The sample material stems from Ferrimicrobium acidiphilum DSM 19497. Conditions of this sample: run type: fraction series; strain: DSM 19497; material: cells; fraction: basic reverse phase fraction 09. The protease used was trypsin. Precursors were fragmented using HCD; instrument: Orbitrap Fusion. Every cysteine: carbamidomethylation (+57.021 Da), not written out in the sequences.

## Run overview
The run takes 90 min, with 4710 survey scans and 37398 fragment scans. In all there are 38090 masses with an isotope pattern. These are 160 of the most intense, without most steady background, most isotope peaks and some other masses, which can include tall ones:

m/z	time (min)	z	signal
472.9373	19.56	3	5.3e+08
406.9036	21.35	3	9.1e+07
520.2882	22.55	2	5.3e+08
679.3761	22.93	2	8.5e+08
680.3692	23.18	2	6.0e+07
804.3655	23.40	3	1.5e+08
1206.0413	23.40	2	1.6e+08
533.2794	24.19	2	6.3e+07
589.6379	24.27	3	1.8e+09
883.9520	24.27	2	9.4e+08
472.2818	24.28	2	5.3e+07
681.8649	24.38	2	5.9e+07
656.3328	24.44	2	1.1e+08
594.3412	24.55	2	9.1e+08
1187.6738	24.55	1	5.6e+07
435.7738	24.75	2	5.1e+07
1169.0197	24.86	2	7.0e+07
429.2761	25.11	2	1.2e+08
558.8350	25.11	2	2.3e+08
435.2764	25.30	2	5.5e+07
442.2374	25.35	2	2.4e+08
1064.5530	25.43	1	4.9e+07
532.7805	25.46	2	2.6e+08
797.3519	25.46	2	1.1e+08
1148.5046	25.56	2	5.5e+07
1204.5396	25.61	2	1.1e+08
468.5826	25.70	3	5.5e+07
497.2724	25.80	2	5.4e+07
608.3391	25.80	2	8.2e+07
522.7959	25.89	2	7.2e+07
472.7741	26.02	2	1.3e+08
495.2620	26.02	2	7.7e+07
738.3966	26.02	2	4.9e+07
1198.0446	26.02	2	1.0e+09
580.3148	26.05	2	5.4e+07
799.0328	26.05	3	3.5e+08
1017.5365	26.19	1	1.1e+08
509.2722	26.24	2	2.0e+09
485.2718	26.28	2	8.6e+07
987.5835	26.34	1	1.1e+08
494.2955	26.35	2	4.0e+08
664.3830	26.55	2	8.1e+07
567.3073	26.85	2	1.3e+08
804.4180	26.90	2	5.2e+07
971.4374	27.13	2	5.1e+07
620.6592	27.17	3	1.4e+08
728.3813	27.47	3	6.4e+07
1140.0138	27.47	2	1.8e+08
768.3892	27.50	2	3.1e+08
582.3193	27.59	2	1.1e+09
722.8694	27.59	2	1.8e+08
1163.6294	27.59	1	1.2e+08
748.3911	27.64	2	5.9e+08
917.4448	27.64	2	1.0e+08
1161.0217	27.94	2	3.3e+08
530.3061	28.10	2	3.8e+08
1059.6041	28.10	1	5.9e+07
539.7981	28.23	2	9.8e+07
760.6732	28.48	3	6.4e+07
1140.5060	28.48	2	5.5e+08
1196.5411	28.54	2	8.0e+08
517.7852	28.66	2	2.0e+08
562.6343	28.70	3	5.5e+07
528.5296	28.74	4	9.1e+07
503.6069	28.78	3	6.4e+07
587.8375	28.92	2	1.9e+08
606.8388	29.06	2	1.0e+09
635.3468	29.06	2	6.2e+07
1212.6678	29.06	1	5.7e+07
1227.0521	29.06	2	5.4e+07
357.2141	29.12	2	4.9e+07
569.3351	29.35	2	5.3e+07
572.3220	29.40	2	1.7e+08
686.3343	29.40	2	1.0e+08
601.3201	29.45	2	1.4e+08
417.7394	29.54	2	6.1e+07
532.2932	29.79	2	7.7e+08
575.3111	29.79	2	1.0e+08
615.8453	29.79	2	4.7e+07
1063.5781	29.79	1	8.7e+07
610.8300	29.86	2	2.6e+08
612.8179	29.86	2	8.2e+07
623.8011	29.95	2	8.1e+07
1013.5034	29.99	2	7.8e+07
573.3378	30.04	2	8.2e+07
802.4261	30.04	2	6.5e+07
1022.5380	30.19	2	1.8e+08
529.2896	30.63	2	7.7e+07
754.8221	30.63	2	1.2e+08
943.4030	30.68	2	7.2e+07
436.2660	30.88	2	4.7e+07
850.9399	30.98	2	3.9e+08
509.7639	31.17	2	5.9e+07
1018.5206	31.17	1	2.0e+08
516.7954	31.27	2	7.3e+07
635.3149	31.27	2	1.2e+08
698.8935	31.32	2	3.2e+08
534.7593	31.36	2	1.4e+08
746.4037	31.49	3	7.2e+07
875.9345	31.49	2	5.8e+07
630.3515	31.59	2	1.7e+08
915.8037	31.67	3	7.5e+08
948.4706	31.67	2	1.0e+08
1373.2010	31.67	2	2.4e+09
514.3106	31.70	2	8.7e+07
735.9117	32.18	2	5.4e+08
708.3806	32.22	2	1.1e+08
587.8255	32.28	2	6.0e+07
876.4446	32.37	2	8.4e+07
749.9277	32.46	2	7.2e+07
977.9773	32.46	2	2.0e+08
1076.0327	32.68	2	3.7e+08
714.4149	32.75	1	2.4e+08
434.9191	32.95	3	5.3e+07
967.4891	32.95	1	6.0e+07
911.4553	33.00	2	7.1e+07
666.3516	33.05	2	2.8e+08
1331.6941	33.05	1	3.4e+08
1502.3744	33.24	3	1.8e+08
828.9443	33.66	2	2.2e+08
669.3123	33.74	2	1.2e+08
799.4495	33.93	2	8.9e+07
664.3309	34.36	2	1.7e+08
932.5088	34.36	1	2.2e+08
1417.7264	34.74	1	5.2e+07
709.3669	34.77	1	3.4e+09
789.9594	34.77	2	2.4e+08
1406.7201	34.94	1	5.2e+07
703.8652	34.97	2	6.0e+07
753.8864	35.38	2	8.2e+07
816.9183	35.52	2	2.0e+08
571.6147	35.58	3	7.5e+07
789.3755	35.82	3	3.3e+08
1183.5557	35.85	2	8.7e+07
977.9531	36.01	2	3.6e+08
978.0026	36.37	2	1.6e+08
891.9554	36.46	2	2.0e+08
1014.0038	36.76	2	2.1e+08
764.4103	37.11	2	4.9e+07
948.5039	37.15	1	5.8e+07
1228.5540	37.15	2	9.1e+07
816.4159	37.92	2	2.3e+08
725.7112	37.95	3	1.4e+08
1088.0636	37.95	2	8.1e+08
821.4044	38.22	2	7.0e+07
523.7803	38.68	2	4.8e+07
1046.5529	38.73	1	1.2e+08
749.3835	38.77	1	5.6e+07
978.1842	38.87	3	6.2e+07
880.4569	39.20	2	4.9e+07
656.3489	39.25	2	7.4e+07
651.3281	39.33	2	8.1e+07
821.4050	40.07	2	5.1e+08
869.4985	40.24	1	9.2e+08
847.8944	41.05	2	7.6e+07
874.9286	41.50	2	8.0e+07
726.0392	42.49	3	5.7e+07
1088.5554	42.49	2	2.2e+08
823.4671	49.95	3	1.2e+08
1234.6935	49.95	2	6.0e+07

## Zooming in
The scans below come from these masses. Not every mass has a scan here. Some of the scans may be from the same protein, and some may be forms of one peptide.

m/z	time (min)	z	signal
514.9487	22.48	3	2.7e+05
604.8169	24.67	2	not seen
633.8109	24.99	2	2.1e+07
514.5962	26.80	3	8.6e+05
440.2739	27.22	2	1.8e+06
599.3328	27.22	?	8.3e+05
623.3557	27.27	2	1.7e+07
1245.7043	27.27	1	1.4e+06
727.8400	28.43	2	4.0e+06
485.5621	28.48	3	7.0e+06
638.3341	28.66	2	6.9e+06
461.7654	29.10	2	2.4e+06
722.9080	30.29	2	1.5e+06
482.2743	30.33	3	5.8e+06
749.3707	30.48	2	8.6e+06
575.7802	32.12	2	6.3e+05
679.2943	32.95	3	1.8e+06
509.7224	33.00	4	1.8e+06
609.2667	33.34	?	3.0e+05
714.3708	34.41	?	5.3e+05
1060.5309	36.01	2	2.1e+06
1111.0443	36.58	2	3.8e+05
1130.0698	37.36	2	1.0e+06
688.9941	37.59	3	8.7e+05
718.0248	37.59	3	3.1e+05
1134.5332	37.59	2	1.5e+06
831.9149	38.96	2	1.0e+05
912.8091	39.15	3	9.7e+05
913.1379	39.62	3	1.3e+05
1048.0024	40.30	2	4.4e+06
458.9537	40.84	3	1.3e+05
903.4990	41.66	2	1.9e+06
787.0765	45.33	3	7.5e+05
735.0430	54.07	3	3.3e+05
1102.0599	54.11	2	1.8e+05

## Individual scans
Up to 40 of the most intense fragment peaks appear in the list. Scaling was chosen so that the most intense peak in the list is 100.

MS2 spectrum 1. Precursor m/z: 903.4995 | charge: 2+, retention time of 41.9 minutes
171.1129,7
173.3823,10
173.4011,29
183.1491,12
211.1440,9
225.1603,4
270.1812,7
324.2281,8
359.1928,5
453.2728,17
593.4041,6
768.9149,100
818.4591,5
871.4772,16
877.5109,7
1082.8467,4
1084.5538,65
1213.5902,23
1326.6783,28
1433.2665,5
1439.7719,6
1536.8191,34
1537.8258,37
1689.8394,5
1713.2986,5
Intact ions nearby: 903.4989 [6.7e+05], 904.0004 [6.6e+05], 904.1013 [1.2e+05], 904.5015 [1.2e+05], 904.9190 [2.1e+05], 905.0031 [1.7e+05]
Possible peptides:
- GLVPILEPEIDIASPDK, fairly high, 90%
Identified fragments: {"359.1928": "y3", "1084.5538": "y10", "1213.5902": "y11", "1326.6783": "y12", "1439.7719": "y13", "1536.8191": "y14", "768.9149": "y14^2+", "171.1129": "b2", "270.1812": "b3", "593.4041": "b6", "183.1491": "internal PI-CO", "211.1440": "internal PI", "324.2281": "internal PIL", "453.2728": "internal PILE", "1537.8258": "y14 isotope"}

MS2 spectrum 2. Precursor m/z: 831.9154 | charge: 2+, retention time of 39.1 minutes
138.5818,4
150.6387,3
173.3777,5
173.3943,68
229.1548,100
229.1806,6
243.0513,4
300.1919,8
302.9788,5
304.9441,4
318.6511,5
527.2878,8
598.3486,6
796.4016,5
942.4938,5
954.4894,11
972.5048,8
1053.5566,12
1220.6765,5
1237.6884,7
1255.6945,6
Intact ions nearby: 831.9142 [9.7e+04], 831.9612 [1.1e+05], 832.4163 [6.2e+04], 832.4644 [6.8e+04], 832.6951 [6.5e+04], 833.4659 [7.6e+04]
Possible peptides: no confident match

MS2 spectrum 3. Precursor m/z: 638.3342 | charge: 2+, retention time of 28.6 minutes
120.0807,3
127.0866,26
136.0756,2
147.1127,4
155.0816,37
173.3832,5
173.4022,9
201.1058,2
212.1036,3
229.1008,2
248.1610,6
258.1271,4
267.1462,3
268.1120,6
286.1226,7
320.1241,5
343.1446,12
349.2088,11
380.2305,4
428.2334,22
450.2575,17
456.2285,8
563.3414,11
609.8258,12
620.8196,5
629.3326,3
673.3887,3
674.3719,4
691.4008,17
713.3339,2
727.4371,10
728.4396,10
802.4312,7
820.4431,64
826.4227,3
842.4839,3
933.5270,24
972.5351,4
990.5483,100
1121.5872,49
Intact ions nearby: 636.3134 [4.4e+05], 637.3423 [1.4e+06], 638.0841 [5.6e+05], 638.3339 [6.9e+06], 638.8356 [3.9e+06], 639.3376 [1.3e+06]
Possible peptides:
- GPMGIEQLTTTK, high, 99%
Identified fragments: {"147.1127": "y1", "248.1610": "y2", "349.2088": "y3", "450.2575": "y4", "563.3414": "y5", "691.4008": "y6", "820.4431": "y7", "933.5270": "y8", "990.5483": "y9", "1121.5872": "y10", "609.8258": "y11^2+", "155.0816": "b2", "286.1226": "b3", "343.1446": "b4", "456.2285": "b5", "713.3339": "b7", "673.3887": "y6-H2O", "674.3719": "y6-NH3", "802.4312": "y7-H2O", "972.5351": "y9-H2O", "268.1120": "b3-H2O", "127.0866": "a2", "258.1271": "a3", "428.2334": "a5", "629.3326": "parent-H2O^2+", "201.1058": "internal PM-CO", "229.1008": "internal PM"}

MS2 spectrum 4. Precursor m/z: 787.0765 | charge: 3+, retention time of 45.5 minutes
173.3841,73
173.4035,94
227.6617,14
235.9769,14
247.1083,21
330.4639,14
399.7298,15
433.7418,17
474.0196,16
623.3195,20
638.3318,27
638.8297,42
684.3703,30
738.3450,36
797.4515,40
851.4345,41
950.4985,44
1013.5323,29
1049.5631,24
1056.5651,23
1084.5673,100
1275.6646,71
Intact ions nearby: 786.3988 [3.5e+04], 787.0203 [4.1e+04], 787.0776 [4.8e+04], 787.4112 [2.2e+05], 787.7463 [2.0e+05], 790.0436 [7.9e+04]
Possible peptides:
- RDVEALISEAPEVVIDFTEAR, fairly high, 90%
Identified fragments: {"623.3195": "y5", "738.3450": "y6", "851.4345": "y7", "950.4985": "y8", "1049.5631": "y9", "1275.6646": "y11", "638.3318": "y11^2+", "684.3703": "b6", "797.4515": "b7", "1013.5323": "b9", "1084.5673": "b10", "433.7418": "b8-H2O^2+"}

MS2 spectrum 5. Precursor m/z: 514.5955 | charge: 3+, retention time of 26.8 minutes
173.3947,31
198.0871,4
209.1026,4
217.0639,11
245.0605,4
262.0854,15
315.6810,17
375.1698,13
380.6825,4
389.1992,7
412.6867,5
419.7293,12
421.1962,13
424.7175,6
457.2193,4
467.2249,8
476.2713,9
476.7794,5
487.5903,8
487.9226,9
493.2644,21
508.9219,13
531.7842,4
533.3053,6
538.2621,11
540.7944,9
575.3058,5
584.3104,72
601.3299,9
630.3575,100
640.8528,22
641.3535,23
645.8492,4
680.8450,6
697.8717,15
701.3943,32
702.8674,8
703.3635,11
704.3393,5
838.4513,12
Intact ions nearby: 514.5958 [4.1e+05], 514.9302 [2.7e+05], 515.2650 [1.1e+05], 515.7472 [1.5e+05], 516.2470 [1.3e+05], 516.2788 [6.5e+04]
Possible peptides:
- M[+15.9949]NISELHAPSLTGR, high, 99%
Identified fragments: {"533.3053": "y5", "630.3575": "y6", "315.6810": "y6^2+", "701.3943": "y7", "838.4513": "y8", "419.7293": "y8^2+", "476.2713": "y9^2+", "540.7944": "y10^2+", "584.3104": "y11^2+", "640.8528": "y12^2+", "697.8717": "y13^2+", "262.0854": "b2", "375.1698": "b3", "421.1962": "b7^2+", "531.7842": "y10-H2O^2+", "575.3058": "y11-H2O^2+", "198.0871": "b2-CH4SO", "245.0605": "b2-NH3", "412.6867": "b7-NH3^2+", "493.2644": "parent-CH4SO^3+", "508.9219": "parent-NH3^3+", "209.1026": "internal HA", "467.2249": "internal SELH", "641.3535": "y12^2+ isotope"}

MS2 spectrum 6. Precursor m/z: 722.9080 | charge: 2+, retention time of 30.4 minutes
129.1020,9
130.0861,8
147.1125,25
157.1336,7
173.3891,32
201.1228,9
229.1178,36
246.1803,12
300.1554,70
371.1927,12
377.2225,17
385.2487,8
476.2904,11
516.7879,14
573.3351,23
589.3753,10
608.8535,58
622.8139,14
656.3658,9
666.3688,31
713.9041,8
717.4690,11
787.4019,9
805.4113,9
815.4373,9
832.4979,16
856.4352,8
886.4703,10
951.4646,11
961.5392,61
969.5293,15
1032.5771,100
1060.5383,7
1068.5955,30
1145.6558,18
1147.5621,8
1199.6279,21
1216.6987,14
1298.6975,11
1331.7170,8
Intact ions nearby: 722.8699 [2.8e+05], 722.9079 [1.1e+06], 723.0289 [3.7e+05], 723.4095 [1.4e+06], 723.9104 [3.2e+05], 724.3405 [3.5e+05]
Possible peptides:
- LDALAEDKLVMVK, high, 99%
Identified fragments: {"147.1125": "y1", "246.1803": "y2", "377.2225": "y3", "476.2904": "y4", "589.3753": "y5", "717.4690": "y6", "832.4979": "y7", "961.5392": "y8", "1032.5771": "y9", "516.7879": "y9^2+", "1145.6558": "y10", "573.3351": "y10^2+", "1216.6987": "y11", "608.8535": "y11^2+", "1331.7170": "y12", "666.3688": "y12^2+", "229.1178": "b2", "300.1554": "b3", "856.4352": "b8", "969.5293": "b9", "1068.5955": "b10", "1199.6279": "b11", "1298.6975": "b12", "129.1020": "y1-H2O", "130.0861": "y1-NH3", "201.1228": "a2", "713.9041": "parent-H2O^2+", "371.1927": "internal DALA"}

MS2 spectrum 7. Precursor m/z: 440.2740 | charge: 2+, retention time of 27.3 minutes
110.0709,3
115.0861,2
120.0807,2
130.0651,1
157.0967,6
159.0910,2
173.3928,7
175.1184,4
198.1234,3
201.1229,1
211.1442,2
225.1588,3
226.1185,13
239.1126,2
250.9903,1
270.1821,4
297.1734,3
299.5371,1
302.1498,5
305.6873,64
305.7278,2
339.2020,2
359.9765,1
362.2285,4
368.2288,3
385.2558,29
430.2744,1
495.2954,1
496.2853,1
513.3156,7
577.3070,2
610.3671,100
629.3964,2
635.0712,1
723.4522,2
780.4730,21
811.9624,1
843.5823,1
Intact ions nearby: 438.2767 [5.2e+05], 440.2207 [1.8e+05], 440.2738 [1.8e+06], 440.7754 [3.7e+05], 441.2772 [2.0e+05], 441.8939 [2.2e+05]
Possible peptides:
- VGLPQPLR, high, 99%
Identified fragments: {"175.1184": "y1", "385.2558": "y3", "513.3156": "y4", "610.3671": "y5", "305.6873": "y5^2+", "723.4522": "y6", "362.2285": "y6^2+", "780.4730": "y7", "157.0967": "b2", "270.1821": "b3", "495.2954": "b5", "368.2288": "y3-NH3", "496.2853": "y4-NH3", "297.1734": "y5-NH3^2+", "198.1234": "internal PQ-CO", "211.1442": "internal LP", "226.1185": "internal PQ", "339.2020": "internal LPQ"}

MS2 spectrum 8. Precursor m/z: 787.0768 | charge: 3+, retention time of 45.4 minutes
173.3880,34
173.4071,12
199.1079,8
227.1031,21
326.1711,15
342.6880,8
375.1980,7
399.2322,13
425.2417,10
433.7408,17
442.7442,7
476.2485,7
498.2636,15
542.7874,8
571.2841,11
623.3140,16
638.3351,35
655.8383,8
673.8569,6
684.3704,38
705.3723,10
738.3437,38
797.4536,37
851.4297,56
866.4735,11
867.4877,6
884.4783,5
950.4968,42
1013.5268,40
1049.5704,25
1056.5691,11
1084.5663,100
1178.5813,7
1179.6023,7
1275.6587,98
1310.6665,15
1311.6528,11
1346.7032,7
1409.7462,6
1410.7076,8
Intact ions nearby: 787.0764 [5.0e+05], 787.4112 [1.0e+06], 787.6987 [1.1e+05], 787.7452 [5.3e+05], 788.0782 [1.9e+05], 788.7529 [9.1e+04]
Same precursor as scan 4 and at about the same time. The peaks in common include scan 4's b10, y5, y6, y7, y8, y9, y11 and y11^2+.
Possible peptides:
- RDVEALISEAPEVVIDFTEAR, high, 99%
Identified fragments: {"375.1980": "y3", "476.2485": "y4", "623.3140": "y5", "738.3437": "y6", "851.4297": "y7", "950.4968": "y8", "1049.5704": "y9", "1275.6587": "y11", "638.3351": "y11^2+", "1346.7032": "y12", "673.8569": "y12^2+", "571.2841": "b5", "684.3704": "b6", "342.6880": "b6^2+", "797.4536": "b7", "399.2322": "b7^2+", "884.4783": "b8", "442.7442": "b8^2+", "1013.5268": "b9", "1084.5663": "b10", "542.7874": "b10^2+", "1310.6665": "b12", "655.8383": "b12^2+", "1409.7462": "b13", "705.3723": "b13^2+", "866.4735": "b8-H2O", "433.7408": "b8-H2O^2+", "498.2636": "b9-H2O^2+", "1056.5691": "a10", "199.1079": "internal PE-CO", "227.1031": "internal PE", "326.1711": "internal PEV", "425.2417": "internal PEVV"}

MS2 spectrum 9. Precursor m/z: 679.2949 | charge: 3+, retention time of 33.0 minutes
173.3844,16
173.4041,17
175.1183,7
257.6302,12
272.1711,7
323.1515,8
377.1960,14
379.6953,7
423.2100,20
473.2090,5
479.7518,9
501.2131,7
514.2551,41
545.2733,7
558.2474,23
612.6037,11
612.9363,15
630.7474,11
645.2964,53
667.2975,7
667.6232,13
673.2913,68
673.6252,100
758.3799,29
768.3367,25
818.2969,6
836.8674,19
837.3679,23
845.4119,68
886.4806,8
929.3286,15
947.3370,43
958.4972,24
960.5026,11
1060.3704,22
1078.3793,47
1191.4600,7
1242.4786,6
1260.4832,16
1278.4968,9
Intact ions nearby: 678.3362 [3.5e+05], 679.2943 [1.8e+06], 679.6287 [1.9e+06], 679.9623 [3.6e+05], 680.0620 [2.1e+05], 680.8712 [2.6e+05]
Possible peptides:
- EAYHSDDEMLSLMHAMR, high, 99%
Identified fragments: {"175.1183": "y1", "377.1960": "y3", "514.2551": "y4", "257.6302": "y4^2+", "645.2964": "y5", "323.1515": "y5^2+", "758.3799": "y6", "379.6953": "y6^2+", "845.4119": "y7", "423.2100": "y7^2+", "958.4972": "y8", "479.7518": "y8^2+", "545.2733": "y9^2+", "768.3367": "y13^2+", "836.8674": "y14^2+", "558.2474": "y14^3+", "612.6037": "y15^3+", "501.2131": "b4", "818.2969": "b7", "947.3370": "b8", "1078.3793": "b9", "1191.4600": "b10", "1278.4968": "b11", "929.3286": "b8-H2O", "1060.3704": "b9-H2O", "1260.4832": "b11-H2O", "630.7474": "b11-H2O^2+", "673.2913": "parent-H2O^3+", "673.6252": "parent-NH3^3+", "612.9363": "y15^3+ isotope", "837.3679": "y14^2+ isotope"}

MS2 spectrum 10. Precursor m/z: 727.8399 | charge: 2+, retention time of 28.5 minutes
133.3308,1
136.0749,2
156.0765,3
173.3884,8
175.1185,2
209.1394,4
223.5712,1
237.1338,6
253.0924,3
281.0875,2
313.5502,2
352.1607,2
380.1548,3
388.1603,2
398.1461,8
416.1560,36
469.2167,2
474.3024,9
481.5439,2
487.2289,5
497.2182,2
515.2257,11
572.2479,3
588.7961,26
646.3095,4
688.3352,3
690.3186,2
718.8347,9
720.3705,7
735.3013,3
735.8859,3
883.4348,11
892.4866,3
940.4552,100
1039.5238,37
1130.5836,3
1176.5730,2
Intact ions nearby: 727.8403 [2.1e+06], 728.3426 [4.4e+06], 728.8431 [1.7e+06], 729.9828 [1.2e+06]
Possible peptides:
- YDHVGYMDVISR, high, 99%
Identified fragments: {"175.1185": "y1", "474.3024": "y4", "720.3705": "y6", "883.4348": "y7", "940.4552": "y8", "1039.5238": "y9", "1176.5730": "y10", "588.7961": "y10^2+", "646.3095": "y11^2+", "416.1560": "b3", "515.2257": "b4", "572.2479": "b5", "735.3013": "b6", "398.1461": "b3-H2O", "497.2182": "b4-H2O", "388.1603": "a3", "487.2289": "a4", "718.8347": "parent-H2O^2+", "209.1394": "internal HV-CO", "237.1338": "internal HV", "253.0924": "internal DH", "352.1607": "internal DHV", "136.0749": "Imm-Y"}

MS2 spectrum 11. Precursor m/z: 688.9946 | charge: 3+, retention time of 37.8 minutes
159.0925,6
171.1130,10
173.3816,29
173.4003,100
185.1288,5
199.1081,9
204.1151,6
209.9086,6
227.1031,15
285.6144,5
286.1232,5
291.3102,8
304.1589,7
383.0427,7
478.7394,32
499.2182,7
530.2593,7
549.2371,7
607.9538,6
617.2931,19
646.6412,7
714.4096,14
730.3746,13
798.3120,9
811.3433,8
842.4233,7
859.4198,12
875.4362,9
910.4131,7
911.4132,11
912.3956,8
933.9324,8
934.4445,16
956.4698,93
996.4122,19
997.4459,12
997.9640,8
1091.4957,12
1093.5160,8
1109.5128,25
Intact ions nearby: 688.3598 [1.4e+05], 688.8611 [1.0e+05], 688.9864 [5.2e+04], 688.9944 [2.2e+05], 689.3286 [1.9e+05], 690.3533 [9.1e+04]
Possible peptides:
- TPPDFHDWIPEISPEER, high, 99%
Identified fragments: {"304.1589": "y2", "530.2593": "y4", "617.2931": "y5", "730.3746": "y6", "859.4198": "y7", "956.4698": "y8", "478.7394": "y8^2+", "933.9324": "y15^2+", "199.1081": "b2", "996.4122": "b8", "1109.5128": "b9", "1091.4957": "b9-H2O", "171.1130": "a2", "227.1031": "internal PE", "159.0925": "Imm-W"}

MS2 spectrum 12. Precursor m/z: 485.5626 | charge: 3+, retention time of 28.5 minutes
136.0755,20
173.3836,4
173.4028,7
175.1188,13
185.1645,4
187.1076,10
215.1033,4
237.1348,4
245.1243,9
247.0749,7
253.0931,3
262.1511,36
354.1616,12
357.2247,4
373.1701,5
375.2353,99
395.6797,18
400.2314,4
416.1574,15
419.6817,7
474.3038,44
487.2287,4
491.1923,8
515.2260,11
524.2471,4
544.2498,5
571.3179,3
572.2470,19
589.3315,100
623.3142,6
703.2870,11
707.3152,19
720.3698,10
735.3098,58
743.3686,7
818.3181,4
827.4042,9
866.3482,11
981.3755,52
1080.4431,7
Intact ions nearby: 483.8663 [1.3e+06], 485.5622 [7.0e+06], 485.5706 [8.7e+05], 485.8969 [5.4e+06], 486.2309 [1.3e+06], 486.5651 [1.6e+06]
Same neutral mass as scan 10, at another charge and at about the same time. Recurring here: scan 10's b3, b4, b5, b6, y1, y4 and y6.
Possible peptides:
- YDHVGYMDVISR, high, 99%
Identified fragments: {"175.1188": "y1", "262.1511": "y2", "375.2353": "y3", "474.3038": "y4", "589.3315": "y5", "720.3698": "y6", "416.1574": "b3", "515.2260": "b4", "572.2470": "b5", "735.3098": "b6", "866.3482": "b7", "981.3755": "b8", "491.1923": "b8^2+", "1080.4431": "b9", "245.1243": "y2-NH3", "357.2247": "y3-H2O", "571.3179": "y5-H2O", "487.2287": "a4", "544.2498": "a5", "707.3152": "a6", "187.1076": "internal DV-CO", "215.1033": "internal DV", "237.1348": "internal HV", "247.0749": "internal MD", "253.0931": "internal DH", "136.0755": "Imm-Y"}

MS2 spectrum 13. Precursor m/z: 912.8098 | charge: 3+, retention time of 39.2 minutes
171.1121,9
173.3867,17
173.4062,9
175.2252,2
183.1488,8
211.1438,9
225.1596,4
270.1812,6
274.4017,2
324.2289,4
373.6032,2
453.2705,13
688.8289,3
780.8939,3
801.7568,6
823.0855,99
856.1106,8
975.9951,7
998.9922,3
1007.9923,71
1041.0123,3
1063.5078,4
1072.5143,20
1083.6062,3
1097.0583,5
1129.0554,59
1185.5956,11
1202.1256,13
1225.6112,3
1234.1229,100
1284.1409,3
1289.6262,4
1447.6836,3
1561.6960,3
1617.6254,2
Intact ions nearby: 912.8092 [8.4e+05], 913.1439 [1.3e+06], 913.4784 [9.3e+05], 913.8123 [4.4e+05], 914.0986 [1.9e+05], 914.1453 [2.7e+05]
Relative to scan 1, the neutral mass is about 930.42 Da heavier. Recurring here: that scan's b2 and b3. Moved by the same mass, divided by the ion's charge: that scan's y3 to 1289.6262 (y11 here), y14^2+ to 1234.1229 (y22^2+ here).
Possible peptides:
- GLVPILEPEIDIASPDKQAAEDM[+15.9949]LR, fairly high, 90%
Identified fragments: {"1289.6262": "y11", "688.8289": "y12^2+", "1447.6836": "y13", "780.8939": "y14^2+", "1007.9923": "y18^2+", "1072.5143": "y19^2+", "1129.0554": "y20^2+", "1185.5956": "y21^2+", "1234.1229": "y22^2+", "823.0855": "y22^3+", "856.1106": "y23^3+", "171.1121": "b2", "270.1812": "b3", "975.9951": "y18-CH4SO^2+", "998.9922": "y18-H2O^2+", "1063.5078": "y19-H2O^2+", "1097.0583": "y20-CH4SO^2+", "1202.1256": "y22-CH4SO^2+", "1225.6112": "y22-NH3^2+", "183.1488": "internal PI-CO", "211.1438": "internal PI", "324.2289": "internal PIL", "453.2705": "internal PILE"}

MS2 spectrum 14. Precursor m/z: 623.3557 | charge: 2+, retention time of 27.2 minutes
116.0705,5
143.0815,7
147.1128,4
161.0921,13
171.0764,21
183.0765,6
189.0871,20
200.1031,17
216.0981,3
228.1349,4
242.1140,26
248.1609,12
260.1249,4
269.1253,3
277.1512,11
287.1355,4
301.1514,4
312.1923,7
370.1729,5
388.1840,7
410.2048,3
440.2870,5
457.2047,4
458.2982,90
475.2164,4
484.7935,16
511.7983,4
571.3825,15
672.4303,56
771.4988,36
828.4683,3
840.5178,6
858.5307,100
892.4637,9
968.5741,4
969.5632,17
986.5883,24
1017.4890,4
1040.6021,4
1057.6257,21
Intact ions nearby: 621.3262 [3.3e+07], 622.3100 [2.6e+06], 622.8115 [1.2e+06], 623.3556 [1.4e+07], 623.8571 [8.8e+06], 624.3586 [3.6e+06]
Possible peptides:
- STAQSVTLPLTK, high, 99%
Identified fragments: {"147.1128": "y1", "248.1609": "y2", "458.2982": "y4", "571.3825": "y5", "672.4303": "y6", "771.4988": "y7", "858.5307": "y8", "986.5883": "y9", "1057.6257": "y10", "189.0871": "b2", "260.1249": "b3", "388.1840": "b4", "475.2164": "b5", "440.2870": "y4-H2O", "840.5178": "y8-H2O", "968.5741": "y9-H2O", "969.5632": "y9-NH3", "484.7935": "y9-H2O^2+", "1040.6021": "y10-NH3", "171.0764": "b2-H2O", "242.1140": "b3-H2O", "370.1729": "b4-H2O", "457.2047": "b5-H2O", "161.0921": "a2", "200.1031": "internal AQ", "216.0981": "internal QS", "269.1253": "internal AQS-H2O", "287.1355": "internal AQS", "301.1514": "internal TAQ", "312.1923": "internal TLP"}

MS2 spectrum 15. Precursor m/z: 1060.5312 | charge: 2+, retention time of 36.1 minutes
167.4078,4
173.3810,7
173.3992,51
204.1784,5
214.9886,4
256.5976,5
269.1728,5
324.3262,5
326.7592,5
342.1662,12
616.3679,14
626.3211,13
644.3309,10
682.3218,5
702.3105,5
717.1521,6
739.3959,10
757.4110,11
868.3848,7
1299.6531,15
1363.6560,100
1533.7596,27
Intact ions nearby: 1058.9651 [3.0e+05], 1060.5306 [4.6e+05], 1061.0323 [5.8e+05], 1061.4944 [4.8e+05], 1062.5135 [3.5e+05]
Possible peptides:
- SAISEVGLPEGLVGM[+15.9949]ATETSR, low, 60%
Identified fragments: {"868.3848": "y8", "1363.6560": "y13", "1533.7596": "y15", "644.3309": "b7", "757.4110": "b8", "1299.6531": "y13-CH4SO", "626.3211": "b7-H2O", "739.3959": "b8-H2O"}

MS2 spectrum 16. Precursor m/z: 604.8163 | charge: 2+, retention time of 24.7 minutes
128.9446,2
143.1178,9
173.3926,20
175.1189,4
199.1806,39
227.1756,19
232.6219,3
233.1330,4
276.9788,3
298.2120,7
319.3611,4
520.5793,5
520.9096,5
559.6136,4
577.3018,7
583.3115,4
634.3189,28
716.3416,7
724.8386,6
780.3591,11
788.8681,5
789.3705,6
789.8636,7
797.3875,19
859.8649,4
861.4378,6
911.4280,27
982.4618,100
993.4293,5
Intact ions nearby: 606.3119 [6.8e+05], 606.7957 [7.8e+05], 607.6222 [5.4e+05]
Possible peptides:
- IIANYGSDSIR, high, 99%
Identified fragments: {"175.1189": "y1", "577.3018": "y5", "634.3189": "y6", "797.3875": "y7", "911.4280": "y8", "982.4618": "y9", "227.1756": "b2", "298.2120": "b3", "780.3591": "y7-NH3", "199.1806": "a2"}

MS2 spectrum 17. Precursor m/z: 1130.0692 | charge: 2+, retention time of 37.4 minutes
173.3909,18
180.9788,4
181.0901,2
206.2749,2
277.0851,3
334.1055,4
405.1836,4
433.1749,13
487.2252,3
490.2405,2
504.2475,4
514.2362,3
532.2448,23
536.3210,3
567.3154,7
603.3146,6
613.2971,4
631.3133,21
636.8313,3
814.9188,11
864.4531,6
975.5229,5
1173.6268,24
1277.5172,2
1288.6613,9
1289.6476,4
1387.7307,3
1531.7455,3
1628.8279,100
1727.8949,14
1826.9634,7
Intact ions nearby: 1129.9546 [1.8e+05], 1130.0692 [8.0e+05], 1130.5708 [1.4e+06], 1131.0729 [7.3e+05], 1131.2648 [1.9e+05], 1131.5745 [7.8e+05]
Possible peptides:
- M[+15.9949]EGVVVPGSVDPTPAGVDFTIR, high, 99%
Identified fragments: {"536.3210": "y4", "975.5229": "y9", "1173.6268": "y11", "1288.6613": "y12", "1387.7307": "y13", "1628.8279": "y16", "814.9188": "y16^2+", "1727.8949": "y17", "864.4531": "y17^2+", "1826.9634": "y18", "277.0851": "b2", "334.1055": "b3", "433.1749": "b4", "532.2448": "b5", "631.3133": "b6", "514.2362": "b5-H2O", "567.3154": "b6-CH4SO", "613.2971": "b6-H2O", "405.1836": "a4", "504.2475": "a5", "603.3146": "a6"}

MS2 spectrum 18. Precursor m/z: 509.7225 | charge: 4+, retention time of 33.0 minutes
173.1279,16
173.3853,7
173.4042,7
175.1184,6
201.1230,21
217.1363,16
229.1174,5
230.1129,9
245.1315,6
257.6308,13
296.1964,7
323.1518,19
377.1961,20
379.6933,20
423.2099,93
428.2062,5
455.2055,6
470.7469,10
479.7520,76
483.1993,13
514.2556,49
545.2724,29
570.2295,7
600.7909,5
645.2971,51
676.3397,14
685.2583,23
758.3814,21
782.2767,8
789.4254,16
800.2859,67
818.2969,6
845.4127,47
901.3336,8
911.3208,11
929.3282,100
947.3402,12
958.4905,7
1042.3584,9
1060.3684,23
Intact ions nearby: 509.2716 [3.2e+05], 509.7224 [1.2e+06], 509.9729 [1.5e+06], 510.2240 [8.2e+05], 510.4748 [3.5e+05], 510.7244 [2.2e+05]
The same neutral mass as scan 9, at another charge and at about the same time. The peaks in common include scan 9's y5^2+, y6, y6^2+, y7, y7^2+, y8, y8^2+ and y9^2+.
Possible peptides:
- EAYHSDDEMLSLMHAMR, high, 99%
Identified fragments: {"175.1184": "y1", "377.1961": "y3", "514.2556": "y4", "257.6308": "y4^2+", "645.2971": "y5", "323.1518": "y5^2+", "758.3814": "y6", "379.6933": "y6^2+", "845.4127": "y7", "423.2099": "y7^2+", "958.4905": "y8", "479.7520": "y8^2+", "545.2724": "y9^2+", "818.2969": "b7", "947.3402": "b8", "470.7469": "y8-H2O^2+", "600.7909": "y10-H2O^2+", "483.1993": "b4-H2O", "570.2295": "b5-H2O", "685.2583": "b6-H2O", "800.2859": "b7-H2O", "929.3282": "b8-H2O", "1060.3684": "b9-H2O", "173.1279": "internal LS-CO", "201.1230": "internal LS", "217.1363": "internal ML-CO", "245.1315": "internal ML"}

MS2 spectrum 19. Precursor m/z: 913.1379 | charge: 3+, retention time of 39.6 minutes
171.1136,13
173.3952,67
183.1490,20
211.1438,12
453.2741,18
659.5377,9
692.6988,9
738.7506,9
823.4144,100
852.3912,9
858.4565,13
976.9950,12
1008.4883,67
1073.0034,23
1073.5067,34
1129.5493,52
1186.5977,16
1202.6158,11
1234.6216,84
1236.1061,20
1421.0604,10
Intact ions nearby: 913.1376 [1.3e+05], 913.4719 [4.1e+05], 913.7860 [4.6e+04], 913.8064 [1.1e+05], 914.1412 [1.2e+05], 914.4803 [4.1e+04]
Possible peptides:
- GLVPILEPEIDIASPDKQ[+0.9840]AAEDM[+15.9949]LR, low, 45%
Identified fragments: {"1008.4883": "y18^2+", "1073.0034": "y19^2+", "1129.5493": "y20^2+", "1234.6216": "y22^2+", "823.4144": "y22^3+", "171.1136": "b2", "1202.6158": "y22-CH4SO^2+", "453.2741": "internal PILE", "1073.5067": "y19^2+ isotope"}

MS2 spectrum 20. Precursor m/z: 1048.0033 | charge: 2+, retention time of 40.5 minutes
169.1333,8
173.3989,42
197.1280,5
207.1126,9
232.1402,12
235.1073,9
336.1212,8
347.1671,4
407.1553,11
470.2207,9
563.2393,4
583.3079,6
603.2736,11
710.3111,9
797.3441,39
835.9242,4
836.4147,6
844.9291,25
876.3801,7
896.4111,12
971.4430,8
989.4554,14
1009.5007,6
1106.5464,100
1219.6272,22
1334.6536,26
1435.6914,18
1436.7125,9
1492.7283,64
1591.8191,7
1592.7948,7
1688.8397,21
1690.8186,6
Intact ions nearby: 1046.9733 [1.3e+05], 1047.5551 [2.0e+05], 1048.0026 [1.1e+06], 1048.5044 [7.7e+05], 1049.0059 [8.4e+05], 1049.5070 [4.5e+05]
Possible peptides:
- AYGDPVGTDLPLVSFSEDGR, high, 99%
Identified fragments: {"232.1402": "y2", "347.1671": "y3", "563.2393": "y5", "710.3111": "y6", "797.3441": "y7", "896.4111": "y8", "1009.5007": "y9", "1106.5464": "y10", "1219.6272": "y11", "1334.6536": "y12", "1435.6914": "y13", "1492.7283": "y14", "1591.8191": "y15", "1688.8397": "y16", "844.9291": "y16^2+", "235.1073": "b2", "407.1553": "b4", "603.2736": "b6", "876.3801": "b9", "989.4554": "b10", "835.9242": "y16-H2O^2+", "836.4147": "y16-NH3^2+", "971.4430": "b10-H2O", "207.1126": "a2", "169.1333": "internal PV-CO", "197.1280": "internal PV", "336.1212": "internal YGD", "470.2207": "internal PVGTD", "583.3079": "internal PVGTDL"}

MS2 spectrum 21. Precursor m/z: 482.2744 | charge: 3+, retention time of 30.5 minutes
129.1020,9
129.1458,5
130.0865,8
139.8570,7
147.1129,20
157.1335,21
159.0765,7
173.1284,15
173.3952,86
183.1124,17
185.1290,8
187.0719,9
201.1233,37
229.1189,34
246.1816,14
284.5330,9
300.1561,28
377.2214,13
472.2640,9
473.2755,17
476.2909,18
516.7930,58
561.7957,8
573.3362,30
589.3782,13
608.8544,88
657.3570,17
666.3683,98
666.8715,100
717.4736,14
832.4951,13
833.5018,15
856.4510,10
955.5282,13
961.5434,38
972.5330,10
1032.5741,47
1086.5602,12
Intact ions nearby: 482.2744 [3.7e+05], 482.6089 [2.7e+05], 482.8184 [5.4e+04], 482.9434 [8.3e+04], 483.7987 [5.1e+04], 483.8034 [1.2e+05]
Same neutral mass as scan 6, at another charge and at about the same time. Recurring here: scan 6's y6, y7, y8, y9, y9^2+, y10^2+, y11^2+ and y12^2+.
Possible peptides:
- LDALAEDKLVMVK, high, 99%
Identified fragments: {"147.1129": "y1", "246.1816": "y2", "377.2214": "y3", "476.2909": "y4", "589.3782": "y5", "717.4736": "y6", "832.4951": "y7", "961.5434": "y8", "1032.5741": "y9", "516.7930": "y9^2+", "573.3362": "y10^2+", "608.8544": "y11^2+", "666.3683": "y12^2+", "229.1189": "b2", "300.1561": "b3", "856.4510": "b8", "129.1020": "y1-H2O", "130.0865": "y1-NH3", "472.2640": "y8-H2O^2+", "657.3570": "y12-H2O^2+", "201.1233": "a2", "157.1335": "internal AL-CO", "159.0765": "internal DA-CO", "185.1290": "internal AL", "187.0719": "internal DA", "666.8715": "y12^2+ isotope"}

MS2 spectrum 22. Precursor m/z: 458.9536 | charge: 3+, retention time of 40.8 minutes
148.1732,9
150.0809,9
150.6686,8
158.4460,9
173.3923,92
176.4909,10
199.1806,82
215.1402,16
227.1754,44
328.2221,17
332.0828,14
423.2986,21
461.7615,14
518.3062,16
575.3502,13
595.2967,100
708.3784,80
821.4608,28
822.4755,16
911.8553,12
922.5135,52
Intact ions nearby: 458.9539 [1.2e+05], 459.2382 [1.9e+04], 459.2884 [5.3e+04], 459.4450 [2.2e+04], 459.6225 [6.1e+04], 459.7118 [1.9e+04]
Possible peptides:
- LLILTLLGERPH, high, 99%
Identified fragments: {"595.2967": "y5", "708.3784": "y6", "821.4608": "y7", "922.5135": "y8", "461.7615": "y8^2+", "518.3062": "y9^2+", "227.1754": "b2", "199.1806": "a2", "215.1402": "internal LT", "328.2221": "internal ILT"}

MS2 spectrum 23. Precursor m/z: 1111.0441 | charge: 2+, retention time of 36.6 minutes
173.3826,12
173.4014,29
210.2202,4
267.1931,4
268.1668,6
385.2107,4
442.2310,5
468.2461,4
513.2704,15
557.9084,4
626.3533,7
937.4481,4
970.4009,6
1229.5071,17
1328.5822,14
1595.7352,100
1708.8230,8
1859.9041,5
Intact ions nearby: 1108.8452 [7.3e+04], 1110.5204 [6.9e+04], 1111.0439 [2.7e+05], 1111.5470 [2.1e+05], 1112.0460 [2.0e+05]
Possible peptides:
- LAQ[+0.9840]AQIPAVVGTTGFTDDEMR, medium, 80%
- LAQAQ[+0.9840]IPAVVGTTGFTDDEMR, very low, 5%
Same sequence; the site is what is uncertain.
Identified fragments, taking the likeliest candidate: {"970.4009": "y8", "1229.5071": "y11", "1328.5822": "y12", "1595.7352": "y15", "1708.8230": "y16", "385.2107": "b4", "513.2704": "b5", "626.3533": "b6", "268.1668": "internal PAV", "442.2310": "internal Q[+0.9840]AQI"}

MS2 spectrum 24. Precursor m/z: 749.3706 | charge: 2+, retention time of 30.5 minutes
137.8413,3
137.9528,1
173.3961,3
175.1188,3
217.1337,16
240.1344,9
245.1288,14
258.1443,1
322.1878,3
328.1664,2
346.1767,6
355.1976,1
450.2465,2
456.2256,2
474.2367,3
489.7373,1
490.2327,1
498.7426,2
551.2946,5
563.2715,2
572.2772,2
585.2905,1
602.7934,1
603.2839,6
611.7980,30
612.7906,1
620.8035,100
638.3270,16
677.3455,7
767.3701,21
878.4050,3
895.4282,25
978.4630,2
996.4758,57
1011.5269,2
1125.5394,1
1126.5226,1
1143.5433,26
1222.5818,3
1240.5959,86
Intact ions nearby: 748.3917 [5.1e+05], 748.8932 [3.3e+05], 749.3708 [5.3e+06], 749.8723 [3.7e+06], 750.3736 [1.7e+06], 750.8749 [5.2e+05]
Possible peptides:
- GSIPFTQESTQFR, high, 99%
Identified fragments: {"175.1188": "y1", "322.1878": "y2", "450.2465": "y3", "551.2946": "y4", "638.3270": "y5", "767.3701": "y6", "895.4282": "y7", "996.4758": "y8", "498.7426": "y8^2+", "1143.5433": "y9", "572.2772": "y9^2+", "1240.5959": "y10", "620.8035": "y10^2+", "677.3455": "y11^2+", "258.1443": "b3", "355.1976": "b4", "878.4050": "y7-NH3", "978.4630": "y8-H2O", "489.7373": "y8-H2O^2+", "490.2327": "y8-NH3^2+", "1125.5394": "y9-H2O", "1126.5226": "y9-NH3", "563.2715": "y9-H2O^2+", "1222.5818": "y10-H2O", "611.7980": "y10-H2O^2+", "240.1344": "b3-H2O", "217.1337": "internal PF-CO", "245.1288": "internal PF", "328.1664": "internal PFT-H2O", "346.1767": "internal PFT", "474.2367": "internal PFTQ"}

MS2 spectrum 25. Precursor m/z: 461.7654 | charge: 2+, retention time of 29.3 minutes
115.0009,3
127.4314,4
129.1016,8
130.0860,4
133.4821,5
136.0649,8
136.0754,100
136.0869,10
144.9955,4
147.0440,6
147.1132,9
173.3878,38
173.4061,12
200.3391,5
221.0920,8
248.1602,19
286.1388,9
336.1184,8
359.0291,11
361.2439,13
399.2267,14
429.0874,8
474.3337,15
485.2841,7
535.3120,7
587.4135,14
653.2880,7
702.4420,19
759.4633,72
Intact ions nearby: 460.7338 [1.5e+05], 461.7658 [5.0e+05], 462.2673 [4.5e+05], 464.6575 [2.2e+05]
Possible peptides:
- YGDLLLTK, high, 99%
Identified fragments: {"147.1132": "y1", "248.1602": "y2", "361.2439": "y3", "474.3337": "y4", "587.4135": "y5", "702.4420": "y6", "759.4633": "y7", "221.0920": "b2", "336.1184": "b3", "129.1016": "y1-H2O", "130.0860": "y1-NH3", "286.1388": "internal GDL", "399.2267": "internal GDLL", "136.0754": "Imm-Y"}

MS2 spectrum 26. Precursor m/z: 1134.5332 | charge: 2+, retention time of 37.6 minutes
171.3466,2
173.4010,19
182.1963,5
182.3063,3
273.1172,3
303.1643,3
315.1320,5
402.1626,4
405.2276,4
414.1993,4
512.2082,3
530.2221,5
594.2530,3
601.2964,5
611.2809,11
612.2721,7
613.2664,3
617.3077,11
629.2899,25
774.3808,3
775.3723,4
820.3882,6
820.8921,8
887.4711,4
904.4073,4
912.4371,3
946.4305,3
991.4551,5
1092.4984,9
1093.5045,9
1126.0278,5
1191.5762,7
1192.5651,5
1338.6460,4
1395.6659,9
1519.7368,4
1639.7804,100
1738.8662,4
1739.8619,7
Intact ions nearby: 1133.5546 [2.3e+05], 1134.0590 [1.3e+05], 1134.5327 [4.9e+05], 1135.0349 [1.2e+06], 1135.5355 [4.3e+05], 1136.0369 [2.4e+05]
Possible peptides:
- SQGEQVPFGFVTSEGTPDMVR, high, 99%
Identified fragments: {"405.2276": "y3", "617.3077": "y5", "775.3723": "y7", "904.4073": "y8", "991.4551": "y9", "1092.4984": "y10", "1191.5762": "y11", "1338.6460": "y12", "1395.6659": "y13", "1639.7804": "y15", "820.3882": "y15^2+", "1738.8662": "y16", "273.1172": "b3", "402.1626": "b4", "530.2221": "b5", "629.2899": "b6", "512.2082": "b5-H2O", "611.2809": "b6-H2O", "612.2721": "b6-NH3", "912.4371": "b9-H2O", "601.2964": "a6", "1126.0278": "parent-NH3^2+", "315.1320": "internal QGE", "414.1993": "internal GEQV", "820.8921": "y15^2+ isotope", "1093.5045": "y10 isotope", "1739.8619": "y16 isotope"}

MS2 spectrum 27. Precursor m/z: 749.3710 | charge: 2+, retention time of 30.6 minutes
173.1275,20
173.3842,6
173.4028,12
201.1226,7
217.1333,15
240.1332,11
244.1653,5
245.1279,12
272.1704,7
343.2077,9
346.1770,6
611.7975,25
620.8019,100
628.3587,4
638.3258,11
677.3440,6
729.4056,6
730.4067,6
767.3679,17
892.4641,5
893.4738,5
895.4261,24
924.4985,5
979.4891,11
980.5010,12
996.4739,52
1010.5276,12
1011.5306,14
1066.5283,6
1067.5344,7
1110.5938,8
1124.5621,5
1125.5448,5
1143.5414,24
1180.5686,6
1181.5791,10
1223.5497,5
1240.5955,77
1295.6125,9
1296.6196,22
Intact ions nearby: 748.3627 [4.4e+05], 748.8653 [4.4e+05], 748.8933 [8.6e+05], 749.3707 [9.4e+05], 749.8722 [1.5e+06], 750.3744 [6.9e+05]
The same precursor as scan 24 and at about the same time. The peaks in common include scan 24's y5, y6, y7, y8, y9, y10, y10^2+ and y11^2+.
Possible peptides:
- GSIPFTQESTQFR, high, 99%
Identified fragments: {"638.3258": "y5", "767.3679": "y6", "895.4261": "y7", "996.4739": "y8", "1143.5414": "y9", "1240.5955": "y10", "620.8019": "y10^2+", "677.3440": "y11^2+", "611.7975": "y10-H2O^2+", "240.1332": "b3-H2O", "217.1333": "internal PF-CO", "245.1279": "internal PF", "346.1770": "internal PFT"}
Apparently also in the isolation window: SLDGGSSYTWVAPR/2 at m/z 748.36, with b2 201.1226, y2 272.1704, y3 343.2077, y5 628.3587, y6 729.4056, y7 892.4641, y9 1066.5283, y11 1180.5686

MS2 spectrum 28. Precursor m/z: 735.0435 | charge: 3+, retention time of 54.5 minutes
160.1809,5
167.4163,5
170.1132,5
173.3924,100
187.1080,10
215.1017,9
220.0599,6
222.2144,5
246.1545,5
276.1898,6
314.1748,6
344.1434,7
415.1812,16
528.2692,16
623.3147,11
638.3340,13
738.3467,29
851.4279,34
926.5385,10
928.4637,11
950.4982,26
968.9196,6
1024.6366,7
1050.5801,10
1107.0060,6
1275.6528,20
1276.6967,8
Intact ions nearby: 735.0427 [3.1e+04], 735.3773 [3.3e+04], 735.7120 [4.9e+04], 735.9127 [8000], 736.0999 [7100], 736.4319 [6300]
Compared with scan 4, this peptide measures about 156.10 Da lighter. Shared peaks include scan 4's y5, y6, y7, y8, y11 and y11^2+. Moved by the same mass: that scan's b6 to 528.2692 (b5 here), b10 to 928.4637 (b9 here).
Possible peptides:
- DVEALISEAPEVVIDFTEAR, high, 99%
Identified fragments: {"246.1545": "y2", "623.3147": "y5", "738.3467": "y6", "851.4279": "y7", "950.4982": "y8", "1275.6528": "y11", "638.3340": "y11^2+", "215.1017": "b2", "344.1434": "b3", "415.1812": "b4", "528.2692": "b5", "928.4637": "b9", "187.1080": "a2"}

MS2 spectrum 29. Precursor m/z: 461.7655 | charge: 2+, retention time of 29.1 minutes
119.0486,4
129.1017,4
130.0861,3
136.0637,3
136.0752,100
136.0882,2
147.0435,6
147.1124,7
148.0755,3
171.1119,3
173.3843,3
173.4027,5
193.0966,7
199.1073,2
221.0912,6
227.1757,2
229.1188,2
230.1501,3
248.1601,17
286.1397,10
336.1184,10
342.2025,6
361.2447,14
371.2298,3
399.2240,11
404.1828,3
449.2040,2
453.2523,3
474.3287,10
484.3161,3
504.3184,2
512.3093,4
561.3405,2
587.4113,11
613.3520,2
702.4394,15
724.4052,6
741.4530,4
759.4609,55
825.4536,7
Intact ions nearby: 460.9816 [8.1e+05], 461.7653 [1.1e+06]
Same precursor as scan 25 and at about the same time. Recurring here: that scan's b3, y1, y2, y3, y4, y5, y6 and y7.
Possible peptides:
- YGDLLLTK, high, 99%
Identified fragments: {"147.1124": "y1", "248.1601": "y2", "361.2447": "y3", "474.3287": "y4", "587.4113": "y5", "702.4394": "y6", "759.4609": "y7", "221.0912": "b2", "336.1184": "b3", "449.2040": "b4", "129.1017": "y1-H2O", "130.0861": "y1-NH3", "230.1501": "y2-H2O", "741.4530": "y7-H2O", "371.2298": "y7-H2O^2+", "193.0966": "a2", "453.2523": "parent-NH3^2+", "227.1757": "internal LL", "229.1188": "internal DL", "286.1397": "internal GDL", "342.2025": "internal DLL", "399.2240": "internal GDLL", "136.0752": "Imm-Y"}

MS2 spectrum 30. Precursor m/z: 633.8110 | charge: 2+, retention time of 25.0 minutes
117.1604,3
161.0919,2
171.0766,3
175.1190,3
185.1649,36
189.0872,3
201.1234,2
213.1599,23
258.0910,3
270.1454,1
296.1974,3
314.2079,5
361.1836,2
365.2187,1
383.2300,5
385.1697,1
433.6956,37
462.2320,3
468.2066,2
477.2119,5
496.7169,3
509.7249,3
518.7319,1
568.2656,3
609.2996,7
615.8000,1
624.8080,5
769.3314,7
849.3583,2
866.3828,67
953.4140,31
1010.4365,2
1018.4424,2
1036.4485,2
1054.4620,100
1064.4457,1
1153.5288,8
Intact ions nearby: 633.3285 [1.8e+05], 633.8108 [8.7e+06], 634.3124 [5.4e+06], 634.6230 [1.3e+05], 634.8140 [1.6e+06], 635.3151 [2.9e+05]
Possible peptides:
- IVTSPCFTGER, high, 99%
Identified fragments: {"175.1190": "y1", "361.1836": "y3", "462.2320": "y4", "609.2996": "y5", "769.3314": "y6", "385.1697": "y6^2+", "866.3828": "y7", "433.6956": "y7^2+", "953.4140": "y8", "477.2119": "y8^2+", "1054.4620": "y9", "1153.5288": "y10", "213.1599": "b2", "314.2079": "b3", "849.3583": "y7-NH3", "468.2066": "y8-H2O^2+", "1036.4485": "y9-H2O", "518.7319": "y9-H2O^2+", "568.2656": "y10-H2O^2+", "296.1974": "b3-H2O", "383.2300": "b4-H2O", "185.1649": "a2", "624.8080": "parent-H2O^2+", "161.0919": "internal TS-CO", "171.0766": "internal TS-H2O", "189.0872": "internal TS", "201.1234": "internal VT", "258.0910": "internal PC"}

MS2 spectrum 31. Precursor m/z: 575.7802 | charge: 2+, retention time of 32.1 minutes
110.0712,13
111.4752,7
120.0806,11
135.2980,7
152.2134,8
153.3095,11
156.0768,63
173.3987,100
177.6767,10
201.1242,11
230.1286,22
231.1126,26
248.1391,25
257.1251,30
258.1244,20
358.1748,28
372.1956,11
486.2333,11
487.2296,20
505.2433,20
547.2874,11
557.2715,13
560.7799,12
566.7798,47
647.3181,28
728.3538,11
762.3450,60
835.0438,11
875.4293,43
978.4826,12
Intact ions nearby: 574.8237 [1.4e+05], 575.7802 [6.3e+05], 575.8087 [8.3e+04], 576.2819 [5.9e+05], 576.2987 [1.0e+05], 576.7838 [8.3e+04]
Possible peptides:
- QFIDAAFTTH, high, 99%
Identified fragments: {"156.0768": "y1", "257.1251": "y2", "358.1748": "y3", "505.2433": "y4", "647.3181": "y6", "762.3450": "y7", "875.4293": "y8", "487.2296": "y4-H2O", "258.1244": "b2-H2O", "372.1956": "b3-NH3", "486.2333": "b4-H2O", "557.2715": "b5-H2O", "248.1391": "a2", "566.7798": "parent-H2O^2+", "110.0712": "Imm-H", "120.0806": "Imm-F"}

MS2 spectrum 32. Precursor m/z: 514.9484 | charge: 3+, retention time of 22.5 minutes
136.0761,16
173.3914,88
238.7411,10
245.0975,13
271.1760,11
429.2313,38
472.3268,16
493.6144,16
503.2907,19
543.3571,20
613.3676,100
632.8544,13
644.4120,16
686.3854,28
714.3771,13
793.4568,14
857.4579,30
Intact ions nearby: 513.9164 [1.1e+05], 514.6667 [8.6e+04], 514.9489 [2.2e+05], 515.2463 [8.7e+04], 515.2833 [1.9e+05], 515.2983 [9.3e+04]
Possible peptides:
- SKGNVVTPM[+15.9949]PLVER, low, 60%
Identified fragments: {"613.3676": "y5", "857.4579": "y7", "429.2313": "y7^2+", "686.3854": "b7", "793.4568": "y7-CH4SO", "493.6144": "parent-CH4SO^3+", "245.0975": "internal PM[+15.9949]"}

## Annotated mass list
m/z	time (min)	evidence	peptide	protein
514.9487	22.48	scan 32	SKGNVVTPM[+15.9949]PLVER (uncertain)	valS, if the peptide is right
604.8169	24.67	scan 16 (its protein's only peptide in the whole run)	IIANYGSDSIR	paaZ2 (rests on one peptide)
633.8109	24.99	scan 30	IVTSPCFTGER	fda1
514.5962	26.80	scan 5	M[+15.9949]NISELHAPSLTGR	Ycf48-like protein (A0A0D8FZ06)
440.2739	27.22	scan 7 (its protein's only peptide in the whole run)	VGLPQPLR	mraZ (rests on one peptide)
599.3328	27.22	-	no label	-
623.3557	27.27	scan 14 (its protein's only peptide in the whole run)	STAQSVTLPLTK	DUF5666 domain-containing protein (A0A0D8FQR7) (rests on one peptide)
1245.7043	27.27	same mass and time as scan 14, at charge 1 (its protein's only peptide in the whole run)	STAQSVTLPLTK	DUF5666 domain-containing protein (A0A0D8FQR7) (rests on one peptide)
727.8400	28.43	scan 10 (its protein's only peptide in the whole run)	YDHVGYMDVISR	pyrH (rests on one peptide)
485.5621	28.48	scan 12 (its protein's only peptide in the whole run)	YDHVGYMDVISR	pyrH (rests on one peptide)
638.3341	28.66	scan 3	GPMGIEQLTTTK	proA
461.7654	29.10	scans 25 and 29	YGDLLLTK	EcoKI restriction-modification system protein HsdS (A0A0D8FWZ5)
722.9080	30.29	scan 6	LDALAEDKLVMVK	fda1
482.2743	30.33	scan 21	LDALAEDKLVMVK	fda1
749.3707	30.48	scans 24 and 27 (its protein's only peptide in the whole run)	GSIPFTQESTQFR	paaG2 (rests on one peptide)
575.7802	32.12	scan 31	QFIDAAFTTH	Ycf48-like protein (A0A0D8FZ06)
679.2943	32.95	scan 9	EAYHSDDEMLSLMHAMR	fda1
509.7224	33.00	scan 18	EAYHSDDEMLSLMHAMR	fda1
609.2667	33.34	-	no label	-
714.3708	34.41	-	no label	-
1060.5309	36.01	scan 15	SAISEVGLPEGLVGM[+15.9949]ATETSR (uncertain)	proA, if the peptide is right
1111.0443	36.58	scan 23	LAQ[+0.9840]AQIPAVVGTTGFTDDEMR (site uncertain)	dapB
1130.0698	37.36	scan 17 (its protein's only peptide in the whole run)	M[+15.9949]EGVVVPGSVDPTPAGVDFTIR	ccmE (rests on one peptide)
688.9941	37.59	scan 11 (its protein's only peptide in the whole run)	TPPDFHDWIPEISPEER	Acetyltransferase (GNAT) family protein (A0A0D8FXL3) (rests on one peptide)
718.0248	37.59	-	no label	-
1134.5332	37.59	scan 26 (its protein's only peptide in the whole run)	SQGEQVPFGFVTSEGTPDMVR	Response regulatory domain-containing protein (A0A0D8FUG8) (rests on one peptide)
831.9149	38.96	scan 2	no label	-
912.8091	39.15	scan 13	GLVPILEPEIDIASPDKQAAEDM[+15.9949]LR	fda1
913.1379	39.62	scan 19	GLVPILEPEIDIASPDKQ[+0.9840]AAEDM[+15.9949]LR (only a guess)	fda1, if the peptide is right
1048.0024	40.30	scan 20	AYGDPVGTDLPLVSFSEDGR	valS
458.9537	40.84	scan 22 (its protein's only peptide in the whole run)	LLILTLLGERPH	ygaV (rests on one peptide)
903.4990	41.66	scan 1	GLVPILEPEIDIASPDK	fda1
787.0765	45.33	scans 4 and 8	RDVEALISEAPEVVIDFTEAR	dapB
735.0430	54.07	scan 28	DVEALISEAPEVVIDFTEAR	dapB
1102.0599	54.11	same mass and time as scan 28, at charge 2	DVEALISEAPEVVIDFTEAR	dapB

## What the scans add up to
- Scans 1, 6, 9, 13, 18, 21 and 30: 5 peptides of fructose-bisphosphate aldolase (fda1, A0A0D8FXD3). These scans cover residues 38-54, 57-67, 170-194 and 201-213 of its 295 residues. Scan 19 may belong here too.
- Scans 4, 8, 23 and 28: 3 peptides of 4-hydroxy-tetrahydrodipicolinate reductase (dapB, A0A0D8FWD4). These scans cover residues 59-79 and 88-108 of its 270 residues.
- Scans 5 and 31: 2 peptides of Ycf48-like protein (FEAC_01790, A0A0D8FZ06). These scans cover residues 201-210 and 327-340 of its 446 residues.